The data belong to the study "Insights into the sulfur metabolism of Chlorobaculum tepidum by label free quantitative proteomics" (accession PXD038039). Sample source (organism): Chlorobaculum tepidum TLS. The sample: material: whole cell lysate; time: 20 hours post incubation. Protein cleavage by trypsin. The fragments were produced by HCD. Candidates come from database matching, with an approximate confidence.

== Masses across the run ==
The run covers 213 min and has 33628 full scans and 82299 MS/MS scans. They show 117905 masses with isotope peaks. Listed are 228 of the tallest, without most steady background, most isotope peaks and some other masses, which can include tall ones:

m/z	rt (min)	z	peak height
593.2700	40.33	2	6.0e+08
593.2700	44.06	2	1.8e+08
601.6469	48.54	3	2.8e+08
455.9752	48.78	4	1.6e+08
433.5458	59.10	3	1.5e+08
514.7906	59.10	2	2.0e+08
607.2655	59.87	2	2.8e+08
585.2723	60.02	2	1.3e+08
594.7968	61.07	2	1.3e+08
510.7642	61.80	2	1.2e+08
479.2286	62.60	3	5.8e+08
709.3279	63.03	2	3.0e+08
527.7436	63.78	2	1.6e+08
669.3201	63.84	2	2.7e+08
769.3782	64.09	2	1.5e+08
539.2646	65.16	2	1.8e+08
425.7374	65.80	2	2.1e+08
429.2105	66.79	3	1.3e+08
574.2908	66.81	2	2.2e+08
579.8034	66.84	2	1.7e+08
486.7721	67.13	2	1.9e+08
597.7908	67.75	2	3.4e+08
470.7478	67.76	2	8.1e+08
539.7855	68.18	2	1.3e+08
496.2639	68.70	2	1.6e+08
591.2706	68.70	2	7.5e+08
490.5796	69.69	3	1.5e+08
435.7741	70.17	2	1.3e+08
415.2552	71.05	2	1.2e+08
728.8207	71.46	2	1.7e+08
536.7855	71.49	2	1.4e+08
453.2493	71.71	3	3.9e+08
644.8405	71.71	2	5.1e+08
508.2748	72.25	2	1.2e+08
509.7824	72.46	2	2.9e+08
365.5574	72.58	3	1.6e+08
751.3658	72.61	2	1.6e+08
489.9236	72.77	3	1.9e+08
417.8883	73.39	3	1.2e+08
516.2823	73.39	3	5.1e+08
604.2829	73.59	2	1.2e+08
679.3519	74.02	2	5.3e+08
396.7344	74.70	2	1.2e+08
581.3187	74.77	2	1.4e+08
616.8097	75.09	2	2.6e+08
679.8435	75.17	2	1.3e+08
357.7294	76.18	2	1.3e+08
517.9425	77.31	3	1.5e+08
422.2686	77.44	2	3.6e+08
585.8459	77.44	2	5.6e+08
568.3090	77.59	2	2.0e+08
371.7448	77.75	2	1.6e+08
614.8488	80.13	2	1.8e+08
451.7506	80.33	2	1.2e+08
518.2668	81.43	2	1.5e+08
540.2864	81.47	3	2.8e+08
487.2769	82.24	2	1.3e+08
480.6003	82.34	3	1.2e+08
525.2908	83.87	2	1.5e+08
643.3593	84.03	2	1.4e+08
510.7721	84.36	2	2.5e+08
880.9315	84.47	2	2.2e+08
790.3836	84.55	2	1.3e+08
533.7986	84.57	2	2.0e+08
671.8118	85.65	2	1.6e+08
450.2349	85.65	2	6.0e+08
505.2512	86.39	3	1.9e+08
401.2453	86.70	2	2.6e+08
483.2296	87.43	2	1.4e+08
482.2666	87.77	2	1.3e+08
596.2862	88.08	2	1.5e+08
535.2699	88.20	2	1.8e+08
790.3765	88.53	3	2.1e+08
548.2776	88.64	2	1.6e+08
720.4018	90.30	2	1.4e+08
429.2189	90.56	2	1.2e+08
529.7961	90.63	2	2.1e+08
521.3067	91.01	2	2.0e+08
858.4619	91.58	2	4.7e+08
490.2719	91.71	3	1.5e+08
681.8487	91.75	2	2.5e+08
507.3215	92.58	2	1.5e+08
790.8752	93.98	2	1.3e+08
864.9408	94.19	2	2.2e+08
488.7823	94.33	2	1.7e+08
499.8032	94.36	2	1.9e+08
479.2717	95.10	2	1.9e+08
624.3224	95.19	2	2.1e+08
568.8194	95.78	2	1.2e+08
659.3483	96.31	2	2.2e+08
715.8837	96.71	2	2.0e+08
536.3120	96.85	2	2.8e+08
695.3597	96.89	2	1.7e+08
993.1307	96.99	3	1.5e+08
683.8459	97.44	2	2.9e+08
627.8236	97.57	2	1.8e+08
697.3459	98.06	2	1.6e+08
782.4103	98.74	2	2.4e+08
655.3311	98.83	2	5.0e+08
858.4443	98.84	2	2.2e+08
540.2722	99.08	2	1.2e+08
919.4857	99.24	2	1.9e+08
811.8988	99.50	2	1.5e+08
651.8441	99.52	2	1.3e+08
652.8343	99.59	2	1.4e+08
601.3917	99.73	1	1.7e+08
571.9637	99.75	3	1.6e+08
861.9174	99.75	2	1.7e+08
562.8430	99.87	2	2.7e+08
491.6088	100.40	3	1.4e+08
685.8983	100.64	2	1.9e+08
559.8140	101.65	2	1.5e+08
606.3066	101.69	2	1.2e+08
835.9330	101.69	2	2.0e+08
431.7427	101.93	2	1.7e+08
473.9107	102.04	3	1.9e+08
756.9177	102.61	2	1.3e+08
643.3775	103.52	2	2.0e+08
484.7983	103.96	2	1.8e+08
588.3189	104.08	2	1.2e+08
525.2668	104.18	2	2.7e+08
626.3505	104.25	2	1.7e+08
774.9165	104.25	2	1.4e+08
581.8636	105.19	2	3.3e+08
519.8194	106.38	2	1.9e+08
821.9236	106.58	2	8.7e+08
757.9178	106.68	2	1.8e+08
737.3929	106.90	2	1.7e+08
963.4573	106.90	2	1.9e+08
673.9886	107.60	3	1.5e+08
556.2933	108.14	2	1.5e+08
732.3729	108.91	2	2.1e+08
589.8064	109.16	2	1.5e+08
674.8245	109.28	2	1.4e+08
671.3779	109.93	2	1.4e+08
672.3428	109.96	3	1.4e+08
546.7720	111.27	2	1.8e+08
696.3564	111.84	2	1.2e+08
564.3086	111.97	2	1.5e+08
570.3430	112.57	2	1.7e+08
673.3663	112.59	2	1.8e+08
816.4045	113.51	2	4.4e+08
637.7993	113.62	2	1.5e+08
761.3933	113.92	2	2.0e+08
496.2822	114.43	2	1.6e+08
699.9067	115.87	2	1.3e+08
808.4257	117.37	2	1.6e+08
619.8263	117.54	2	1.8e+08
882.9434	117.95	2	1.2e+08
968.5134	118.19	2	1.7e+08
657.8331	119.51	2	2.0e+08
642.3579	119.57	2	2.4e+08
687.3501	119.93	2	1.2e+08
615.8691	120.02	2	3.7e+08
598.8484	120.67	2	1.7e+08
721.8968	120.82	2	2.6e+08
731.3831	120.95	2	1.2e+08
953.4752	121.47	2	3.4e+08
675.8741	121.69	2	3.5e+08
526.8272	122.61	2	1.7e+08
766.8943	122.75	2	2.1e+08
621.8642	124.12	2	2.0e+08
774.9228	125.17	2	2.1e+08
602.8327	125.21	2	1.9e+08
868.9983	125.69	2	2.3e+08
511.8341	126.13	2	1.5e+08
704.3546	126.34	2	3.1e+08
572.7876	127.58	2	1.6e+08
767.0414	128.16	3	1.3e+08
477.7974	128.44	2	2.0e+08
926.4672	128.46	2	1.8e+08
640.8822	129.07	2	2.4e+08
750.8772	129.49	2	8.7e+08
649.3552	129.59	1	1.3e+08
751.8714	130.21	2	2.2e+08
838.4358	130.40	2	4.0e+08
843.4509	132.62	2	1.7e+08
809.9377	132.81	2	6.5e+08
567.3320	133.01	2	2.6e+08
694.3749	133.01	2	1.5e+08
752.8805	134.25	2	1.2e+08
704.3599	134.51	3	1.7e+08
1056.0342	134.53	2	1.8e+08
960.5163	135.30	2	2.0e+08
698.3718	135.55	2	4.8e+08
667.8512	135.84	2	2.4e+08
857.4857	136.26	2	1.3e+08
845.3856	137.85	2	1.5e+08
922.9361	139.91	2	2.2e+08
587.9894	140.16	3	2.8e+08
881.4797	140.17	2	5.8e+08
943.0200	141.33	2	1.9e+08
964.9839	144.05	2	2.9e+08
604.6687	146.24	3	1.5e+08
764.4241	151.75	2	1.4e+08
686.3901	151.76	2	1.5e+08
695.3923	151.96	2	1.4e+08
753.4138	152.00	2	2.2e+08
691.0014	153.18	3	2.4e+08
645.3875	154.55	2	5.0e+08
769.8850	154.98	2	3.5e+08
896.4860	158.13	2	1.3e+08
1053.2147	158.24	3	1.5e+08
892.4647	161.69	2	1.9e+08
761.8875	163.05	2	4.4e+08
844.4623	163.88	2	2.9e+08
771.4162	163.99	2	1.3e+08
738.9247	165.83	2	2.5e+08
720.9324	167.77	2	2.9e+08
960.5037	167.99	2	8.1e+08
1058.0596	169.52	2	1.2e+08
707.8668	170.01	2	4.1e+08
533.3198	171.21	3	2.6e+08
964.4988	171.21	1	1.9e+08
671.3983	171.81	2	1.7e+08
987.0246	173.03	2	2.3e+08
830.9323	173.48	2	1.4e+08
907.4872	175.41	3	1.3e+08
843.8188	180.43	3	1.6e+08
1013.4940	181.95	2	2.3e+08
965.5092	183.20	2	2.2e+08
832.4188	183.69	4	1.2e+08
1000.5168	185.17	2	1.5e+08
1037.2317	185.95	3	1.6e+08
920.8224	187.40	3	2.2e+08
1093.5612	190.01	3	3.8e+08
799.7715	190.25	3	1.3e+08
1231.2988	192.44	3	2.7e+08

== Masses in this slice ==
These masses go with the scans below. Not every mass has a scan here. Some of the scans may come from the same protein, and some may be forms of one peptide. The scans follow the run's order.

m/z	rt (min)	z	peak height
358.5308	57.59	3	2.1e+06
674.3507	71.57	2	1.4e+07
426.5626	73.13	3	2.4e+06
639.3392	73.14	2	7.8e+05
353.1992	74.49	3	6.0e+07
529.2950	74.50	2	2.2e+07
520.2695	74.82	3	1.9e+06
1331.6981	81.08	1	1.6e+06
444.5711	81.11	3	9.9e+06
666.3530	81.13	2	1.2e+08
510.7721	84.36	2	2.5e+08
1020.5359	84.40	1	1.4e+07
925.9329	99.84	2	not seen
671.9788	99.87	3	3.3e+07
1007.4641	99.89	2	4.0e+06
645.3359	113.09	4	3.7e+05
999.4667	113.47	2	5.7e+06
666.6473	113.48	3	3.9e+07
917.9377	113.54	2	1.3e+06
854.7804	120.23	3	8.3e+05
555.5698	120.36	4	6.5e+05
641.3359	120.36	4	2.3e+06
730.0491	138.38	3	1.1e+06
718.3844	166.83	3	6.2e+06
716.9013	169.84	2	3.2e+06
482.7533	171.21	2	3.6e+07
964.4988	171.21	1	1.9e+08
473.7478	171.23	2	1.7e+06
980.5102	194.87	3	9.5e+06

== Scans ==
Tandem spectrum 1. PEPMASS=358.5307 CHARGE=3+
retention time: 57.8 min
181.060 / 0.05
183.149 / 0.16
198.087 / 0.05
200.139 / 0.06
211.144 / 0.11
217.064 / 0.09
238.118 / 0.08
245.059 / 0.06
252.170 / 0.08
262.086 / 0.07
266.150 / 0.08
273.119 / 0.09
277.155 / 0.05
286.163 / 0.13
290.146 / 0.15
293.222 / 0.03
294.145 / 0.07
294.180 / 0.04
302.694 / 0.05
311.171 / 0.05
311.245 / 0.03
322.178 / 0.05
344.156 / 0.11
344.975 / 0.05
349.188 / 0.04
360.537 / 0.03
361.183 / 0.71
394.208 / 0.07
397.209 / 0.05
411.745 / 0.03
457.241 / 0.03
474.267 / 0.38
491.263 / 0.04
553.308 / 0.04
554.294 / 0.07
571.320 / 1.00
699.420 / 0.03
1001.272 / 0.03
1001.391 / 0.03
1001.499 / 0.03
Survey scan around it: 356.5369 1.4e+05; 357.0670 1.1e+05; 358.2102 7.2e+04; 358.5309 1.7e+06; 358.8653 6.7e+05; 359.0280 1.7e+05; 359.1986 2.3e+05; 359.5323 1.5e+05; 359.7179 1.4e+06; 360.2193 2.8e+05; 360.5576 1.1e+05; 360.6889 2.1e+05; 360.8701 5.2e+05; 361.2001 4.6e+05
Hits:
1. M(ox)NLKPLADR (confidence 99%)
Protein: Co-chaperonin GroES (groES, Q8KF03)
Marked peaks:
290.146: y(2)
361.183: y(3)
474.267: y(4)
571.320: y(5)
286.163: y(5)^2+
699.420: y(6)
262.086: b(2)
273.119: y(2)-17
344.156: y(3)-17
457.241: y(4)-17
553.308: y(5)-18
554.294: y(5)-17
198.087: b(2)-64
245.059: b(2)-17
311.171: b(3)-64
183.149: internal PL-28
211.144: internal PL
397.209: internal PLAD

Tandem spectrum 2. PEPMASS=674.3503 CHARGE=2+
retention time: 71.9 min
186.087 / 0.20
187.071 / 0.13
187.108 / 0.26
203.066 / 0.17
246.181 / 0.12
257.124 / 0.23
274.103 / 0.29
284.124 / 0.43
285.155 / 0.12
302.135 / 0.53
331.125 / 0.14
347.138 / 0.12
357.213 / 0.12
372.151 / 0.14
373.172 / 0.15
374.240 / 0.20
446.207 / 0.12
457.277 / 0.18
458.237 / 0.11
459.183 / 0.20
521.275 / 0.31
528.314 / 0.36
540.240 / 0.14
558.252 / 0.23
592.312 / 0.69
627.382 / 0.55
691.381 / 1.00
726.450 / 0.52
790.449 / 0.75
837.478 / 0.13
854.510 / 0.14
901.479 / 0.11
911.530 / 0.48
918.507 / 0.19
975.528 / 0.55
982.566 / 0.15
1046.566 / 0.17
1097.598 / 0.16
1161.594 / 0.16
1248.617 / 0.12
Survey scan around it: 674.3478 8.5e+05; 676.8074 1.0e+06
Hits:
1. VSDAGQVVAM(ox)QVK (confidence 99%)
Protein: Co-chaperonin GroES (groES, Q8KF03)
Marked peaks:
246.181: y(2)
374.240: y(3)
521.275: y(4)
592.312: y(5)
691.381: y(6)
790.449: y(7)
918.507: y(8)
975.528: y(9)
1046.566: y(10)
1161.594: y(11)
1248.617: y(12)
187.108: b(2)
302.135: b(3)
373.172: b(4)
558.252: b(6)
357.213: y(3)-17
457.277: y(4)-64
528.314: y(5)-64
627.382: y(6)-64
726.450: y(7)-64
854.510: y(8)-64
901.479: y(8)-17
911.530: y(9)-64
982.566: y(10)-64
1097.598: y(11)-64
284.124: b(3)-18
540.240: b(6)-18
186.087: internal GQ
187.071: internal DA
203.066: internal SD
257.124: internal AGQ
274.103: internal SDA
285.155: internal GQV
331.125: internal SDAG
347.138: internal AM(ox)Q
372.151: internal DAGQ
446.207: internal VAM(ox)Q

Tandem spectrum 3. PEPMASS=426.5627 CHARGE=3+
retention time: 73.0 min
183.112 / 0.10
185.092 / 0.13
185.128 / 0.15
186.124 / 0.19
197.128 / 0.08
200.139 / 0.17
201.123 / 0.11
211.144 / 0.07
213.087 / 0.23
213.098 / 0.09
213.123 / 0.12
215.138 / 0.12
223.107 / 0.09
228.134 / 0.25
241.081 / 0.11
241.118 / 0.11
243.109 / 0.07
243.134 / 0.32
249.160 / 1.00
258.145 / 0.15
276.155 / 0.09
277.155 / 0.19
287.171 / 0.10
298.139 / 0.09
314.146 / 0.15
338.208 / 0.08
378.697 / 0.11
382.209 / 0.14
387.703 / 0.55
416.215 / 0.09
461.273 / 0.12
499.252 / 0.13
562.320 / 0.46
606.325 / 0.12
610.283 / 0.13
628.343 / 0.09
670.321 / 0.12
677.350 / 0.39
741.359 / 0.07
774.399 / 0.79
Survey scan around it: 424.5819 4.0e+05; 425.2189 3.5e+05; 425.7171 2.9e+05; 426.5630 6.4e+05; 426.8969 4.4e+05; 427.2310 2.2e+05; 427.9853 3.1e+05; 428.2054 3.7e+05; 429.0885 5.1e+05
Hits:
1. GGLYIPDTGKEK (confidence 99%)
Protein: Co-chaperonin GroES (groES, Q8KF03)
Marked peaks:
276.155: y(2)
461.273: y(4)
562.320: y(5)
677.350: y(6)
774.399: y(7)
387.703: y(7)^2+
228.134: b(3)
258.145: y(2)-18
378.697: y(7)-18^2+
200.139: a(3)
185.092: internal PD-28
186.124: internal GK
211.144: internal IP
213.087: internal PD
249.160: internal LY-28
277.155: internal LY
287.171: internal TGK
416.215: internal TGKE
499.252: internal PDTGK

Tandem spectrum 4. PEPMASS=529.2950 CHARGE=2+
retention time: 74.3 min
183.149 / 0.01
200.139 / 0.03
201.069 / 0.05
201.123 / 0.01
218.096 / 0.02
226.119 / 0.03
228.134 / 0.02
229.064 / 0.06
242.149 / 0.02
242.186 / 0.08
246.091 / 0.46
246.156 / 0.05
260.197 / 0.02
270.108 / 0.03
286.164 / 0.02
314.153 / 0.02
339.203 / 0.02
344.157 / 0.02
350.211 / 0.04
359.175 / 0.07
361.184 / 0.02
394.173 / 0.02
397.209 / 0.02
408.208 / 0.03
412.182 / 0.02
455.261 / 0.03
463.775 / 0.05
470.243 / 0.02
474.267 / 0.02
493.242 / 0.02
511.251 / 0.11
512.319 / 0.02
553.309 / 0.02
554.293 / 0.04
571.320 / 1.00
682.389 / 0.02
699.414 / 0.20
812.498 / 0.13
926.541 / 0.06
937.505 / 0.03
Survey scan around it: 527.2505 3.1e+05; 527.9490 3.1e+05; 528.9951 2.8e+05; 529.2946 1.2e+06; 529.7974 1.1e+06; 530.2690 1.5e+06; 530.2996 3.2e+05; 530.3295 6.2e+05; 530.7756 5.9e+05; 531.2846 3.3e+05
Compared with scan 1, the neutral mass is about 15.99 Da lighter. Recurring here: that scan's y(3), y(4), y(5), y(5)^2+ and y(6). Shifted by that mass: that scan's b(2) to 246.091.
Hits:
1. MNLKPLADR (confidence 99%)
Protein: Co-chaperonin GroES (groES, Q8KF03)
Marked peaks:
361.184: y(3)
474.267: y(4)
571.320: y(5)
286.164: y(5)^2+
699.414: y(6)
350.211: y(6)^2+
812.498: y(7)
926.541: y(8)
463.775: y(8)^2+
246.091: b(2)
359.175: b(3)
344.157: y(3)-17
553.309: y(5)-18
554.293: y(5)-17
682.389: y(6)-17
455.261: y(8)-17^2+
229.064: b(2)-17
470.243: b(4)-17
218.096: a(2)
200.139: internal NL-28
228.134: internal NL
242.186: internal LK
397.209: internal PLAD

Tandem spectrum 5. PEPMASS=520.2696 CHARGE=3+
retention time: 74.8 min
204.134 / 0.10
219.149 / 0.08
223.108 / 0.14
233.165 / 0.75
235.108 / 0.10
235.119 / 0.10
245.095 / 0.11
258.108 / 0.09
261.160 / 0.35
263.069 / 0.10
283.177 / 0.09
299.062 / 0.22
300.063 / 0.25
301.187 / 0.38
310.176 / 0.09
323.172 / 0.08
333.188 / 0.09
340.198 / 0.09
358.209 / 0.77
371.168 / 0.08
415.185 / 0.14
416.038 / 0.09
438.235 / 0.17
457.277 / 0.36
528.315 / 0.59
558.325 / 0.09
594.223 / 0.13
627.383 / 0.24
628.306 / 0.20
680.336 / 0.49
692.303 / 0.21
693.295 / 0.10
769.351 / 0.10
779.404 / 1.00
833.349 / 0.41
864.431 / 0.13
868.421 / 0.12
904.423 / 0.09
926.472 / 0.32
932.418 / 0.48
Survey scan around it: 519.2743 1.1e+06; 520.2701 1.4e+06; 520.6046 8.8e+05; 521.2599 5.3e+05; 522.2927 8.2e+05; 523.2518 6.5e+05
Hits:
1. (pyro)-EKPM(ox)YGEVVAVGPGK (confidence 70%)
Protein: Co-chaperonin GroES (groES, Q8KF03), if the peptide is right
Marked peaks:
204.134: y(2)
301.187: y(3)
358.209: y(4)
457.277: y(5)
528.315: y(6)
627.383: y(7)
833.349: b(7)
932.418: b(8)
283.177: y(3)-18
340.198: y(4)-18
223.108: b(2)-17
769.351: b(7)-64
868.421: b(8)-64
904.423: a(8)
594.223: internal PM(ox)YGE
693.295: internal PM(ox)YGEV

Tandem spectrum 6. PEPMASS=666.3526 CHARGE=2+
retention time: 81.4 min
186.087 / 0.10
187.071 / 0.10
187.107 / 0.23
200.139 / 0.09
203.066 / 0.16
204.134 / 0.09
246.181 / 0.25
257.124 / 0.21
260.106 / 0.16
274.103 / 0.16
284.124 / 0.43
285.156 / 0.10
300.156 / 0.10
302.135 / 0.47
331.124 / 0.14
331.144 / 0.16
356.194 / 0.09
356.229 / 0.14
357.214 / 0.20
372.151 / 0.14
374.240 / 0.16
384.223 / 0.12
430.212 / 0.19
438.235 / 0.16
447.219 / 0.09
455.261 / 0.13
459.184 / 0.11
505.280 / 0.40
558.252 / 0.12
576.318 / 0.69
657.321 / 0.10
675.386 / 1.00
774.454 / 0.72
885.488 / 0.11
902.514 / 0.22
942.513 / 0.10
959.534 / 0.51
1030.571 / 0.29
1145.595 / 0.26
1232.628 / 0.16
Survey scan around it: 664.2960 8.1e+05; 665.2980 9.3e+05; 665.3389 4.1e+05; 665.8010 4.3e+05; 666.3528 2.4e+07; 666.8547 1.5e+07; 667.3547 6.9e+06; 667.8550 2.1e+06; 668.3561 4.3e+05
Relative to scan 2, the neutral mass is about 16.00 Da lighter. Shared peaks include that scan's b(2), b(3), b(6), y(2) and y(3). Shifted by that mass: that scan's y(4) to 505.280, y(5) to 576.318, y(6) to 675.386, y(7) to 774.454, y(8) to 902.514.
Hits:
1. VSDAGQVVAMQVK (confidence 99%)
Protein: Co-chaperonin GroES (groES, Q8KF03)
Marked peaks:
246.181: y(2)
374.240: y(3)
505.280: y(4)
576.318: y(5)
675.386: y(6)
774.454: y(7)
902.514: y(8)
959.534: y(9)
1030.571: y(10)
1145.595: y(11)
1232.628: y(12)
187.107: b(2)
302.135: b(3)
558.252: b(6)
657.321: b(7)
356.229: y(3)-18
357.214: y(3)-17
885.488: y(8)-17
942.513: y(9)-17
284.124: b(3)-18
186.087: internal GQ
187.071: internal DA
203.066: internal SD
257.124: internal AGQ
260.106: internal MQ
274.103: internal SDA
285.156: internal GQV
331.124: internal SDAG
331.144: internal AMQ
356.194: internal AGQV
372.151: internal DAGQ
384.223: internal GQVV
430.212: internal VAMQ

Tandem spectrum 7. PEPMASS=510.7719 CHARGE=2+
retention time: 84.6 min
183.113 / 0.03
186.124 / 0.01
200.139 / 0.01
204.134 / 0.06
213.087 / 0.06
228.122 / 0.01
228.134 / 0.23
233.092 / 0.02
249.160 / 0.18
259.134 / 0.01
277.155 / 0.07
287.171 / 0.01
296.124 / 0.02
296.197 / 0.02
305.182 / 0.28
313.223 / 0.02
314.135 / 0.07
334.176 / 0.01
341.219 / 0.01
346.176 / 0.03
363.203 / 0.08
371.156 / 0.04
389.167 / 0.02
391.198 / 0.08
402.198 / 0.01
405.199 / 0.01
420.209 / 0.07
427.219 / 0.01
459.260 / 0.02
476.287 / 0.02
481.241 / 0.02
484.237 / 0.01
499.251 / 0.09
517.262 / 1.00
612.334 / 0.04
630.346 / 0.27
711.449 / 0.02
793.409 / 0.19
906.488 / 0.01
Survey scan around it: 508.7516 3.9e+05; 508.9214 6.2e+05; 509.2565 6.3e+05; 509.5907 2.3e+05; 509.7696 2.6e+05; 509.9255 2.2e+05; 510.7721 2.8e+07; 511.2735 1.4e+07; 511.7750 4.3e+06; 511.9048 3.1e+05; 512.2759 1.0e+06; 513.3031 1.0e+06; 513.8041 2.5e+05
Relative to scan 3, this peptide measures about 257.14 Da lighter. Shared peaks include scan 3's b(3). Shifted by that mass, divided by the ion's charge: that scan's y(4) to 204.134 (y(2) here), y(5) to 305.182 (y(3) here), y(6) to 420.209 (y(4) here), y(7) to 517.262 (y(5) here), y(7)^2+ to 259.134 (y(5)^2+ here).
Hits:
1. GGLYIPDTGK (confidence 99%)
Protein: Co-chaperonin GroES (groES, Q8KF03)
Marked peaks:
204.134: y(2)
305.182: y(3)
420.209: y(4)
517.262: y(5)
259.134: y(5)^2+
630.346: y(6)
793.409: y(7)
906.488: y(8)
228.134: b(3)
391.198: b(4)
186.124: y(2)-18
287.171: y(3)-18
402.198: y(4)-18
499.251: y(5)-18
612.334: y(6)-18
200.139: a(3)
363.203: a(4)
213.087: internal PD
249.160: internal LY-28
277.155: internal LY
296.124: internal PDT-18
314.135: internal PDT
334.176: internal GLY
371.156: internal PDTG
427.219: internal IPDT

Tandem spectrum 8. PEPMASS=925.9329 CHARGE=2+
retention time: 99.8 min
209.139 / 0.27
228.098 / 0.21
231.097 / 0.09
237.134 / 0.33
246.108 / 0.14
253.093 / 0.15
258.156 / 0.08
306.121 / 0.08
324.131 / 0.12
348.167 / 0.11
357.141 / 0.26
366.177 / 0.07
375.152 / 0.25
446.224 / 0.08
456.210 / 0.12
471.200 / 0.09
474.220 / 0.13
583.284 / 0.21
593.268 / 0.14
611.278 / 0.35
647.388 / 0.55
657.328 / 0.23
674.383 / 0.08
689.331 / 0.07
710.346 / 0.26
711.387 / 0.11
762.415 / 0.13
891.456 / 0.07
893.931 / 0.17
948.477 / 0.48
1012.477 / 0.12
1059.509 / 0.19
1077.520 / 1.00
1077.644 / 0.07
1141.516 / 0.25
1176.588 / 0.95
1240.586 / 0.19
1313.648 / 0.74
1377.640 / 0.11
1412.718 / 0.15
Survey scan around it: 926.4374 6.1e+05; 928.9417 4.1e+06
Hits:
1. SGTEVHVEGEDYLIM(ox)R (confidence 90%)
Protein: Co-chaperonin GroES (groES, Q8KF03)
Marked peaks:
711.387: y(5)
1012.477: y(8)
1141.516: y(9)
1240.586: y(10)
1377.640: y(11)
689.331: y(11)^2+
246.108: b(3)
375.152: b(4)
474.220: b(5)
611.278: b(6)
710.346: b(7)
258.156: y(2)-64
647.388: y(5)-64
762.415: y(6)-64
891.456: y(7)-64
948.477: y(8)-64
1077.520: y(9)-64
1176.588: y(10)-64
1313.648: y(11)-64
657.328: y(11)-64^2+
1412.718: y(12)-64
228.098: b(3)-18
357.141: b(4)-18
456.210: b(5)-18
593.268: b(6)-18
446.224: a(5)
583.284: a(6)
893.931: precursor-64^2+
348.167: internal EVH-18
366.177: internal EVH

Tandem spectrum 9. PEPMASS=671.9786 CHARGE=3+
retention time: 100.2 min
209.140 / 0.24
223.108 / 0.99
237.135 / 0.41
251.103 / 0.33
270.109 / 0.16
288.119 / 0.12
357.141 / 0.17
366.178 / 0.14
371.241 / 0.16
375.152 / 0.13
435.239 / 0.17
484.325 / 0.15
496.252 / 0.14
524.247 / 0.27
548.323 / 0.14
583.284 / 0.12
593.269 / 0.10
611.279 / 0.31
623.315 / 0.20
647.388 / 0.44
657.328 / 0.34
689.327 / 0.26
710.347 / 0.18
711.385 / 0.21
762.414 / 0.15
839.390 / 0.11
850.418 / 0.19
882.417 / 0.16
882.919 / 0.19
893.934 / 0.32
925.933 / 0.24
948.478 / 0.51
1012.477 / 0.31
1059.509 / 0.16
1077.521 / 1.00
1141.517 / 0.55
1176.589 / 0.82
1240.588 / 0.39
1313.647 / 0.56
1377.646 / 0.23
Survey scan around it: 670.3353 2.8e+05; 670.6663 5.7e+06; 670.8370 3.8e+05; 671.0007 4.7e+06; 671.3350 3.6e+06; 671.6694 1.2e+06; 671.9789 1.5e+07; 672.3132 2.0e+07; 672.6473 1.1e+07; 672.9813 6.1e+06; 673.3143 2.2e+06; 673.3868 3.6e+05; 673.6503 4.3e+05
Relative to scan 8, this peptide measures about 163.06 Da heavier. Recurring here: scan 8's y(5), y(8), y(9), y(10), y(11) and y(11)^2+.
Hits:
1. YSGTEVHVEGEDYLIM(ox)R (confidence 99%)
Protein: Co-chaperonin GroES (groES, Q8KF03)
Marked peaks:
435.239: y(3)
548.323: y(4)
711.385: y(5)
1012.477: y(8)
1141.517: y(9)
1240.588: y(10)
1377.646: y(11)
689.327: y(11)^2+
882.417: y(15)^2+
925.933: y(16)^2+
251.103: b(2)
371.241: y(3)-64
484.325: y(4)-64
647.388: y(5)-64
762.414: y(6)-64
948.478: y(8)-64
1077.521: y(9)-64
1176.589: y(10)-64
1313.647: y(11)-64
657.328: y(11)-64^2+
850.418: y(15)-64^2+
893.934: y(16)-64^2+
223.108: a(2)
270.109: internal GTE-18
288.119: internal GTE
366.178: internal EVH
375.152: internal SGTE
882.919: y(15)^2+ M+1

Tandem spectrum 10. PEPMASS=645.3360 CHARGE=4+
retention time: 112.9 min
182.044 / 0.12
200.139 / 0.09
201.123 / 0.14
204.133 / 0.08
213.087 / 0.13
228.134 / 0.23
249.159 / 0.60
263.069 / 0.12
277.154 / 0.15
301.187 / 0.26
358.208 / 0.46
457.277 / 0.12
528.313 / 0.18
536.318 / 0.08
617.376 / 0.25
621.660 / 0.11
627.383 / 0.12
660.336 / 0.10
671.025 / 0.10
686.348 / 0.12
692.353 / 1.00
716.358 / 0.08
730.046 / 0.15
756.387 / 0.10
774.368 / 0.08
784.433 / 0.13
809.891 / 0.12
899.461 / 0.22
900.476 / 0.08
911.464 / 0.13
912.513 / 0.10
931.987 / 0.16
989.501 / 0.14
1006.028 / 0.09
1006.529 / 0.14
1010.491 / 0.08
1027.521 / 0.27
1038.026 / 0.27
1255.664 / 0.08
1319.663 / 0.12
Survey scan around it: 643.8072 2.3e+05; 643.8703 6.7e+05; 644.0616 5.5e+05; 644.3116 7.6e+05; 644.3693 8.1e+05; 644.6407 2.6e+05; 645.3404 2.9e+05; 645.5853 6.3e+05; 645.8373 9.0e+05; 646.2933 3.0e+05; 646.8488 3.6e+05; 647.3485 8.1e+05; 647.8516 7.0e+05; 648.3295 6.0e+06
Compared with scan 7, the neutral mass is about 1557.79 Da heavier. Recurring here: that scan's b(3) and y(2). Moved by the same mass, divided by the ion's charge: that scan's y(5)^2+ to 1038.026 (y(20)^2+ here).
Hits:
1. GGLYIPDTGKEKPM(ox)YGEVVAVGPGK (confidence 99%)
Protein: Co-chaperonin GroES (groES, Q8KF03)
Marked peaks:
204.133: y(2)
301.187: y(3)
358.208: y(4)
457.277: y(5)
528.313: y(6)
627.383: y(7)
912.513: y(10)
1319.663: y(13)
660.336: y(13)^2+
931.987: y(18)^2+
621.660: y(18)^3+
989.501: y(19)^2+
1038.026: y(20)^2+
692.353: y(20)^3+
730.046: y(21)^3+
228.134: b(3)
716.358: b(7)
1255.664: y(13)-64
1006.028: y(20)-64^2+
200.139: a(3)
213.087: internal PD
249.159: internal LY-28
277.154: internal LY
1006.529: y(20)-64^2+ M+1

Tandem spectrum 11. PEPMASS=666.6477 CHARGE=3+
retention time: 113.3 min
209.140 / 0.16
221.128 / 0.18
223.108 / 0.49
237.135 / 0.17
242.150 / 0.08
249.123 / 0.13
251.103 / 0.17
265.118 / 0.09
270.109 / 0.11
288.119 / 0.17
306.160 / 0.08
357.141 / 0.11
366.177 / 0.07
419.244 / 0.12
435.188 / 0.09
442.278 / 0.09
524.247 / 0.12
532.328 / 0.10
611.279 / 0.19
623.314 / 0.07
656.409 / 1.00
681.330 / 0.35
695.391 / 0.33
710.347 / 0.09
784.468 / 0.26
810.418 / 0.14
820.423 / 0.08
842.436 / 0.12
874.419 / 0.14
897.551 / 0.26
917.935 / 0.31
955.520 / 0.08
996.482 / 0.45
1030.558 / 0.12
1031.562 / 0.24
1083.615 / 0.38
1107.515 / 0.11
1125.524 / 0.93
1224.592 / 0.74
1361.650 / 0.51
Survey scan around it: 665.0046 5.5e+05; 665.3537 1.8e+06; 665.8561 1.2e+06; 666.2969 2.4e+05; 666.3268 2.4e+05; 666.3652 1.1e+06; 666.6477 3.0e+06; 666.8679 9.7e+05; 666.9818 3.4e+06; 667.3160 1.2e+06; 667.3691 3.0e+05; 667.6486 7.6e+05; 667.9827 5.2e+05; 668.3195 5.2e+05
Against scan 9, the neutral mass is about 15.99 Da lighter. The peaks in common include scan 9's b(2). Shifted by that mass: that scan's y(3) to 419.244, y(4) to 532.328, y(5) to 695.391, y(8) to 996.482, y(9) to 1125.524.
Hits:
1. YSGTEVHVEGEDYLIMR (confidence 99%)
Protein: Co-chaperonin GroES (groES, Q8KF03)
Marked peaks:
306.160: y(2)
419.244: y(3)
532.328: y(4)
695.391: y(5)
810.418: y(6)
996.482: y(8)
1125.524: y(9)
1224.592: y(10)
1361.650: y(11)
681.330: y(11)^2+
874.419: y(15)^2+
917.935: y(16)^2+
251.103: b(2)
1107.515: y(9)-18
223.108: a(2)
209.140: internal VH-28
237.135: internal VH
270.109: internal GTE-18
288.119: internal GTE
366.177: internal EVH
Another precursor seems to contribute: FTGELQPGITLR [z=2] - b(2) 249.123, b(4) 435.188, y(6) 656.409, y(7) 784.468, y(8) 897.551, y(10) 1083.615

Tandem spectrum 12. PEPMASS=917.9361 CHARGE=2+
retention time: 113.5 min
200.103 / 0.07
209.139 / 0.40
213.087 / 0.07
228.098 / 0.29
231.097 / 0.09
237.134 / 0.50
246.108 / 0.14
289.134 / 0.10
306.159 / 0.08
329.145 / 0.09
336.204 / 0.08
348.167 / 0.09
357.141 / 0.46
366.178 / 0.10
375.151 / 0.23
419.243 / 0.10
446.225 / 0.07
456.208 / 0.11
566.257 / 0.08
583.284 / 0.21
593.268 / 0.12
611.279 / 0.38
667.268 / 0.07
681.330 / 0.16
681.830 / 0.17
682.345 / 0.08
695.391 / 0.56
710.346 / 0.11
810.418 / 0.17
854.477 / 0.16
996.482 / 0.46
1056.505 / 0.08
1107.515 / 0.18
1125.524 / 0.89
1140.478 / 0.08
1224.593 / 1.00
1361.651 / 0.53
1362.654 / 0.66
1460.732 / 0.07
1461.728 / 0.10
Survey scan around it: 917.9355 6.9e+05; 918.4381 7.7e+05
Against scan 8, the neutral mass is about 15.99 Da lighter. Shared peaks include that scan's b(3), b(4), b(6) and b(7). Shifted by that mass: scan 8's y(5) to 695.391, y(8) to 996.482, y(9) to 1125.524, y(10) to 1224.593, y(11) to 1361.651.
Hits:
1. SGTEVHVEGEDYLIMR (confidence 99%)
Protein: Co-chaperonin GroES (groES, Q8KF03)
Marked peaks:
306.159: y(2)
419.243: y(3)
695.391: y(5)
810.418: y(6)
996.482: y(8)
1125.524: y(9)
1224.593: y(10)
1361.651: y(11)
681.330: y(11)^2+
1460.732: y(12)
246.108: b(3)
375.151: b(4)
611.279: b(6)
710.346: b(7)
1140.478: b(11)
289.134: y(2)-17
1107.515: y(9)-18
228.098: b(3)-18
357.141: b(4)-18
456.208: b(5)-18
593.268: b(6)-18
583.284: a(6)
209.139: internal VH-28
213.087: internal TE-18
231.097: internal TE
237.134: internal VH
336.204: internal VHV
348.167: internal EVH-18
366.178: internal EVH
681.830: y(11)^2+ M+1
1362.654: y(11) M+1
1461.728: y(12) M+1

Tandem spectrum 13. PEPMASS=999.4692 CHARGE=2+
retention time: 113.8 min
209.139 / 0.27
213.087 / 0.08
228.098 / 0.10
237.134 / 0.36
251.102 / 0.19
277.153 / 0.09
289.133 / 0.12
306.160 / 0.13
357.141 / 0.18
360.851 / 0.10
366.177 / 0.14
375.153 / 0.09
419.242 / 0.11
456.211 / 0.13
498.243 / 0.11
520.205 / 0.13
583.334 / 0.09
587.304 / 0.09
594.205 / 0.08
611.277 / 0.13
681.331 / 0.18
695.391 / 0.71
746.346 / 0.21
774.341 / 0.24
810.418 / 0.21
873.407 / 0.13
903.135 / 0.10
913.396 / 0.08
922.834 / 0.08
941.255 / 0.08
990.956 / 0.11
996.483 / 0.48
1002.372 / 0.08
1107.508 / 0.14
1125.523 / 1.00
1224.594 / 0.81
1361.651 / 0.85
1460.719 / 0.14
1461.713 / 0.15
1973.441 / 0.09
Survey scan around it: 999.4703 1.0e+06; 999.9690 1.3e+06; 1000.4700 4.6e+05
The same neutral mass as scan 11, in a different charge state. Recurring here: that scan's y(3), y(5), y(6), y(8), y(9), y(10), y(11) and y(11)^2+.
Hits:
1. YSGTEVHVEGEDYLIMR (confidence 99%)
Protein: Co-chaperonin GroES (groES, Q8KF03)
Marked peaks:
306.160: y(2)
419.242: y(3)
695.391: y(5)
810.418: y(6)
996.483: y(8)
1125.523: y(9)
1224.594: y(10)
1361.651: y(11)
681.331: y(11)^2+
1460.719: y(12)
251.102: b(2)
774.341: b(7)
873.407: b(8)
289.133: y(2)-17
1107.508: y(9)-18
520.205: b(5)-18
746.346: a(7)
990.956: precursor-17^2+
209.139: internal VH-28
237.134: internal VH
277.153: internal YL
366.177: internal EVH
375.153: internal SGTE
1461.713: y(12) M+1

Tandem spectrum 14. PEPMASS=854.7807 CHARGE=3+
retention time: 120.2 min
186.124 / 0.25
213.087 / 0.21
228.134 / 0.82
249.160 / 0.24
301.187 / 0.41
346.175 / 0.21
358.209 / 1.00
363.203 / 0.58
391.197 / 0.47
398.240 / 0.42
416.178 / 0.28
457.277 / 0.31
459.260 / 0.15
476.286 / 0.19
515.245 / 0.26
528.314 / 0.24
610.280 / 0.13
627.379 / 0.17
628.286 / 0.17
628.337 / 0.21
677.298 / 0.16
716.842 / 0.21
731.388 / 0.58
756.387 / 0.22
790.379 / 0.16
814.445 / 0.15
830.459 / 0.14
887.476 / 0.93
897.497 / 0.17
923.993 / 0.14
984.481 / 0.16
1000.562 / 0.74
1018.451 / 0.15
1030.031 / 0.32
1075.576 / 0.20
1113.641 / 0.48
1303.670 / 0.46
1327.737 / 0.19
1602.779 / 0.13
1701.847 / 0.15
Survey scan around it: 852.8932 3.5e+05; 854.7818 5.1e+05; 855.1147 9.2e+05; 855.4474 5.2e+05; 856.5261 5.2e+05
Against scan 10, this peptide measures about 15.99 Da lighter. Shared peaks include that scan's b(3), y(3), y(4), y(5), y(6) and y(7). Moved by the same mass, divided by the ion's charge: scan 10's y(13) to 1303.670, y(18)^2+ to 923.993, y(20)^2+ to 1030.031.
Hits:
1. GGLYIPDTGKEKPMYGEVVAVGPGK (confidence 90%)
Protein: Co-chaperonin GroES (groES, Q8KF03)
Marked peaks:
301.187: y(3)
358.209: y(4)
457.277: y(5)
528.314: y(6)
627.379: y(7)
1075.576: y(11)
1303.670: y(13)
923.993: y(18)^2+
1030.031: y(20)^2+
228.134: b(3)
391.197: b(4)
186.124: y(2)-18
363.203: a(4)
677.298: internal PMYGEV

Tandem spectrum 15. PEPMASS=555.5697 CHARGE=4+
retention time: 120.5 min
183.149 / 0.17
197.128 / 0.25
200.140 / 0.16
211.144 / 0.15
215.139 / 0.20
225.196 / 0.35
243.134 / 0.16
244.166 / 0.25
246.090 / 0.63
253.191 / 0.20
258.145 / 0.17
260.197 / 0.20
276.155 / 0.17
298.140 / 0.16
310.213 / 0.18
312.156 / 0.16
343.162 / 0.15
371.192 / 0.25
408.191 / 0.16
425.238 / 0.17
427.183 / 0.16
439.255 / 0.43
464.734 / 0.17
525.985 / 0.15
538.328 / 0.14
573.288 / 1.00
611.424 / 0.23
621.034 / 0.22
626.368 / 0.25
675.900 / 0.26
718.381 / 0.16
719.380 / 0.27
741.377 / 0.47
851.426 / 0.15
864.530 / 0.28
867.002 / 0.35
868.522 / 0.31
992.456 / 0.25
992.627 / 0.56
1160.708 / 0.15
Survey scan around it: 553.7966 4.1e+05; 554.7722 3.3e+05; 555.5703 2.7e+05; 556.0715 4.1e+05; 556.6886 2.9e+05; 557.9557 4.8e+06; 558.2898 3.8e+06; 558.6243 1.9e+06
Hits:
1. MNLKPLADRVIVKPAPAEEK (confidence 90%)
Protein: Co-chaperonin GroES (groES, Q8KF03)
Marked peaks:
276.155: y(2)
573.288: y(5)
741.377: y(7)
371.192: y(7)^2+
867.002: y(16)^2+
621.034: y(17)^3+
246.090: b(2)
626.368: b(11)^2+
675.900: b(12)^2+
525.985: b(14)^3+
258.145: y(2)-18
298.140: internal PAE
427.183: internal PAEE

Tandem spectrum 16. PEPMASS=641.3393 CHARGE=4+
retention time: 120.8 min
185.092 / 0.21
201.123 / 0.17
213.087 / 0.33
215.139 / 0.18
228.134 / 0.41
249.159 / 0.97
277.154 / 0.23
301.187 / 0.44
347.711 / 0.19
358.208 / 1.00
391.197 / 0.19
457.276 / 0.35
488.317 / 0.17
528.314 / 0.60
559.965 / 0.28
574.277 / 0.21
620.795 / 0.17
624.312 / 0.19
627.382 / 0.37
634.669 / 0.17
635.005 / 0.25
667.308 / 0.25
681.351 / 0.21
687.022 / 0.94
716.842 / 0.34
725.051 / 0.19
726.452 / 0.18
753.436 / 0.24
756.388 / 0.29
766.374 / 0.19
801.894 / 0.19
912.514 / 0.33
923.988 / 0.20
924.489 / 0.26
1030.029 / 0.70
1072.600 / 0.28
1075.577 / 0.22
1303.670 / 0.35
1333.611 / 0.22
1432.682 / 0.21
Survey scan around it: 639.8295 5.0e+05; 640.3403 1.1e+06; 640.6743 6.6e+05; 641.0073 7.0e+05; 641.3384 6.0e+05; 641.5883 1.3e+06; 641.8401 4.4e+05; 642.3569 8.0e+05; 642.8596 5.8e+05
Same neutral mass as scan 14, in a different charge state. Recurring here: scan 14's y(4), y(5), y(6), y(7), y(11), y(13), y(18)^2+ and y(20)^2+.
Hits:
1. GGLYIPDTGKEKPMYGEVVAVGPGK (confidence 99%)
Protein: Co-chaperonin GroES (groES, Q8KF03)
Marked peaks:
301.187: y(3)
358.208: y(4)
457.276: y(5)
528.314: y(6)
627.382: y(7)
726.452: y(8)
912.514: y(10)
1075.577: y(11)
1303.670: y(13)
923.988: y(18)^2+
1030.029: y(20)^2+
687.022: y(20)^3+
228.134: b(3)
391.197: b(4)
185.092: internal PD-28
213.087: internal PD
249.159: internal LY-28
277.154: internal LY
924.489: y(18)^2+ M+1

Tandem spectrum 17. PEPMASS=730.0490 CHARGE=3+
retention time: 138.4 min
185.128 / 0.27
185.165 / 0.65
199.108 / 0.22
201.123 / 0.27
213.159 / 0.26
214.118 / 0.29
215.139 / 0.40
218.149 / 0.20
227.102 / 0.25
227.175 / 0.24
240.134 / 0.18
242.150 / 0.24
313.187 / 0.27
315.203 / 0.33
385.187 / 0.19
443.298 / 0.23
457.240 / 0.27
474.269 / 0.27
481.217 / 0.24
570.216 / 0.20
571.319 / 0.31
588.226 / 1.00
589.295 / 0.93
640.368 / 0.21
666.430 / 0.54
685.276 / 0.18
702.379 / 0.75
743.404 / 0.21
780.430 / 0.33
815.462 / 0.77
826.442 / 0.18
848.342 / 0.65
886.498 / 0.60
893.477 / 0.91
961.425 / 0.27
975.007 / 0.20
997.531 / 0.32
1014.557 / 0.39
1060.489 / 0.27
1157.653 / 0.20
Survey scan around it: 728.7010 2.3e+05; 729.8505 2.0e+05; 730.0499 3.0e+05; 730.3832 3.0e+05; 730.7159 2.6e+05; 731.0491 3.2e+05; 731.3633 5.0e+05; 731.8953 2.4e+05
Hits: unidentified
Part of the spectrum fits: VLPSNSSDPYLQALIDQQAK [z=3] - b(2) 213.159, y(2) 218.149, y(4) 474.269, y(5) 589.295, y(6) 702.379, y(7) 815.462, y(8) 886.498, y(9) 1014.557, b(10) 1060.489

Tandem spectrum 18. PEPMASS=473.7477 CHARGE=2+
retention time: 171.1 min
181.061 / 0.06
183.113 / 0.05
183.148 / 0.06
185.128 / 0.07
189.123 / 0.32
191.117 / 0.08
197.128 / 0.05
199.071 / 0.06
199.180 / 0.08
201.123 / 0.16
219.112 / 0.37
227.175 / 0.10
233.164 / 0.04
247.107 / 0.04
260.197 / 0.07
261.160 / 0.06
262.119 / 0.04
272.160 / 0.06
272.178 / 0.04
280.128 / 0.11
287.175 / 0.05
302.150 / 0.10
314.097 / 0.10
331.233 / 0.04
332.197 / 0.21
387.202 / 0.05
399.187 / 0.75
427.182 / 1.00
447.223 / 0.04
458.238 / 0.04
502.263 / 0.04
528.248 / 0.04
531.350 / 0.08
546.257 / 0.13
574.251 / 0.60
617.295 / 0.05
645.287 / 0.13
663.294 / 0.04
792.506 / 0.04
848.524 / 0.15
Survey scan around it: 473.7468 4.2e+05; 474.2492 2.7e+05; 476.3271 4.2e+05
Hits:
1. (pyro)-ESDIFAILG (confidence 75%)
Protein: Co-chaperonin GroES (groES, Q8KF03), if the peptide is right
Marked peaks:
189.123: y(2)
199.071: b(2)
314.097: b(3)
427.182: b(4)
574.251: b(5)
645.287: b(6)
181.061: b(2)-18
399.187: a(4)
546.257: a(5)
617.295: a(6)
185.128: internal AI
191.117: internal FA-28
199.180: internal IL-28
219.112: internal FA
227.175: internal IL
233.164: internal IF-28
261.160: internal IF
332.197: internal IFA
447.223: internal DIFA

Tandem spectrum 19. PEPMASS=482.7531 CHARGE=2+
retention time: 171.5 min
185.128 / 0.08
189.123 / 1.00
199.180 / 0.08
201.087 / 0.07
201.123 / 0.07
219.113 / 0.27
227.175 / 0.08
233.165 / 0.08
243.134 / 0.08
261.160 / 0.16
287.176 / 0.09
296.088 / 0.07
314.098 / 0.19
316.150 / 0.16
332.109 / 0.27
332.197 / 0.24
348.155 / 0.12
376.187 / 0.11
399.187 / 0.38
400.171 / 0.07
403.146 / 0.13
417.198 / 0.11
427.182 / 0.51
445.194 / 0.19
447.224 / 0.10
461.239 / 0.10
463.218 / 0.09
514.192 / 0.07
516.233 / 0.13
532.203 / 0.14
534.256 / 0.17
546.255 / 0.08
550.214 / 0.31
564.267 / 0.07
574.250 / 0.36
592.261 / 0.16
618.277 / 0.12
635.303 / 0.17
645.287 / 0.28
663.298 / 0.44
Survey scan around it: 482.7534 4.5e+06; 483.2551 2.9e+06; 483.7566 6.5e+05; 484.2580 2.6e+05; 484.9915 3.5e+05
Hits:
1. ESDIFAILG (confidence 99%)
Protein: Co-chaperonin GroES (groES, Q8KF03)
Marked peaks:
189.123: y(2)
332.109: b(3)
445.194: b(4)
592.261: b(5)
663.298: b(6)
314.098: b(3)-18
427.182: b(4)-18
574.250: b(5)-18
645.287: b(6)-18
417.198: a(4)
564.267: a(5)
635.303: a(6)
185.128: internal AI
199.180: internal IL-28
219.113: internal FA
227.175: internal IL
233.165: internal IF-28
261.160: internal IF
316.150: internal SDI
332.197: internal IFA
376.187: internal DIF
447.224: internal DIFA
463.218: internal SDIF

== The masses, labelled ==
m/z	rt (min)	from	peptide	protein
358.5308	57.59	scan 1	M(ox)NLKPLADR	groES
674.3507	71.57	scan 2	VSDAGQVVAM(ox)QVK	groES
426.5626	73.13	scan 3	GGLYIPDTGKEK	groES
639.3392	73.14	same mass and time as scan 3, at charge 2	GGLYIPDTGKEK	groES
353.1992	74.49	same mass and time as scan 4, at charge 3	MNLKPLADR	groES
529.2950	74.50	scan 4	MNLKPLADR	groES
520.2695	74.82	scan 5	(pyro)-EKPM(ox)YGEVVAVGPGK (uncertain)	groES, if the peptide is right
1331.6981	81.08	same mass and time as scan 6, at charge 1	VSDAGQVVAMQVK	groES
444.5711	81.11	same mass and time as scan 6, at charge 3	VSDAGQVVAMQVK	groES
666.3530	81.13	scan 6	VSDAGQVVAMQVK	groES
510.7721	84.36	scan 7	GGLYIPDTGK	groES
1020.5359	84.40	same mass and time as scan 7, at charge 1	GGLYIPDTGK	groES
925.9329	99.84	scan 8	SGTEVHVEGEDYLIM(ox)R	groES
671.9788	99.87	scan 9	YSGTEVHVEGEDYLIM(ox)R	groES
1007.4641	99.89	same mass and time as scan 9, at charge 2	YSGTEVHVEGEDYLIM(ox)R	groES
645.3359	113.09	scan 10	GGLYIPDTGKEKPM(ox)YGEVVAVGPGK	groES
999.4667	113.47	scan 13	YSGTEVHVEGEDYLIMR	groES
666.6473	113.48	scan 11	YSGTEVHVEGEDYLIMR	groES
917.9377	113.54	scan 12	SGTEVHVEGEDYLIMR	groES
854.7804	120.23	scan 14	GGLYIPDTGKEKPMYGEVVAVGPGK	groES
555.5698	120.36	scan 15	MNLKPLADRVIVKPAPAEEK	groES
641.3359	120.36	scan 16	GGLYIPDTGKEKPMYGEVVAVGPGK	groES
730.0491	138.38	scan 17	unknown	-
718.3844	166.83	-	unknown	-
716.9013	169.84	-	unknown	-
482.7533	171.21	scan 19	ESDIFAILG	groES
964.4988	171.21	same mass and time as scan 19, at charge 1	ESDIFAILG	groES
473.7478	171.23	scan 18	(pyro)-ESDIFAILG (uncertain)	groES, if the peptide is right
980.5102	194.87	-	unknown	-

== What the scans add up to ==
- Scans 1, 2, 3, 4, 6, 7, 8, 9, 10, 11, 12, 13, 14, 15, 16 and 19: 9 peptides of Co-chaperonin GroES (groES, Q8KF03). These scans cover residues 1-20, 23-60 and 70-95 of its 95 residues. Scans 5 and 18 may belong here too.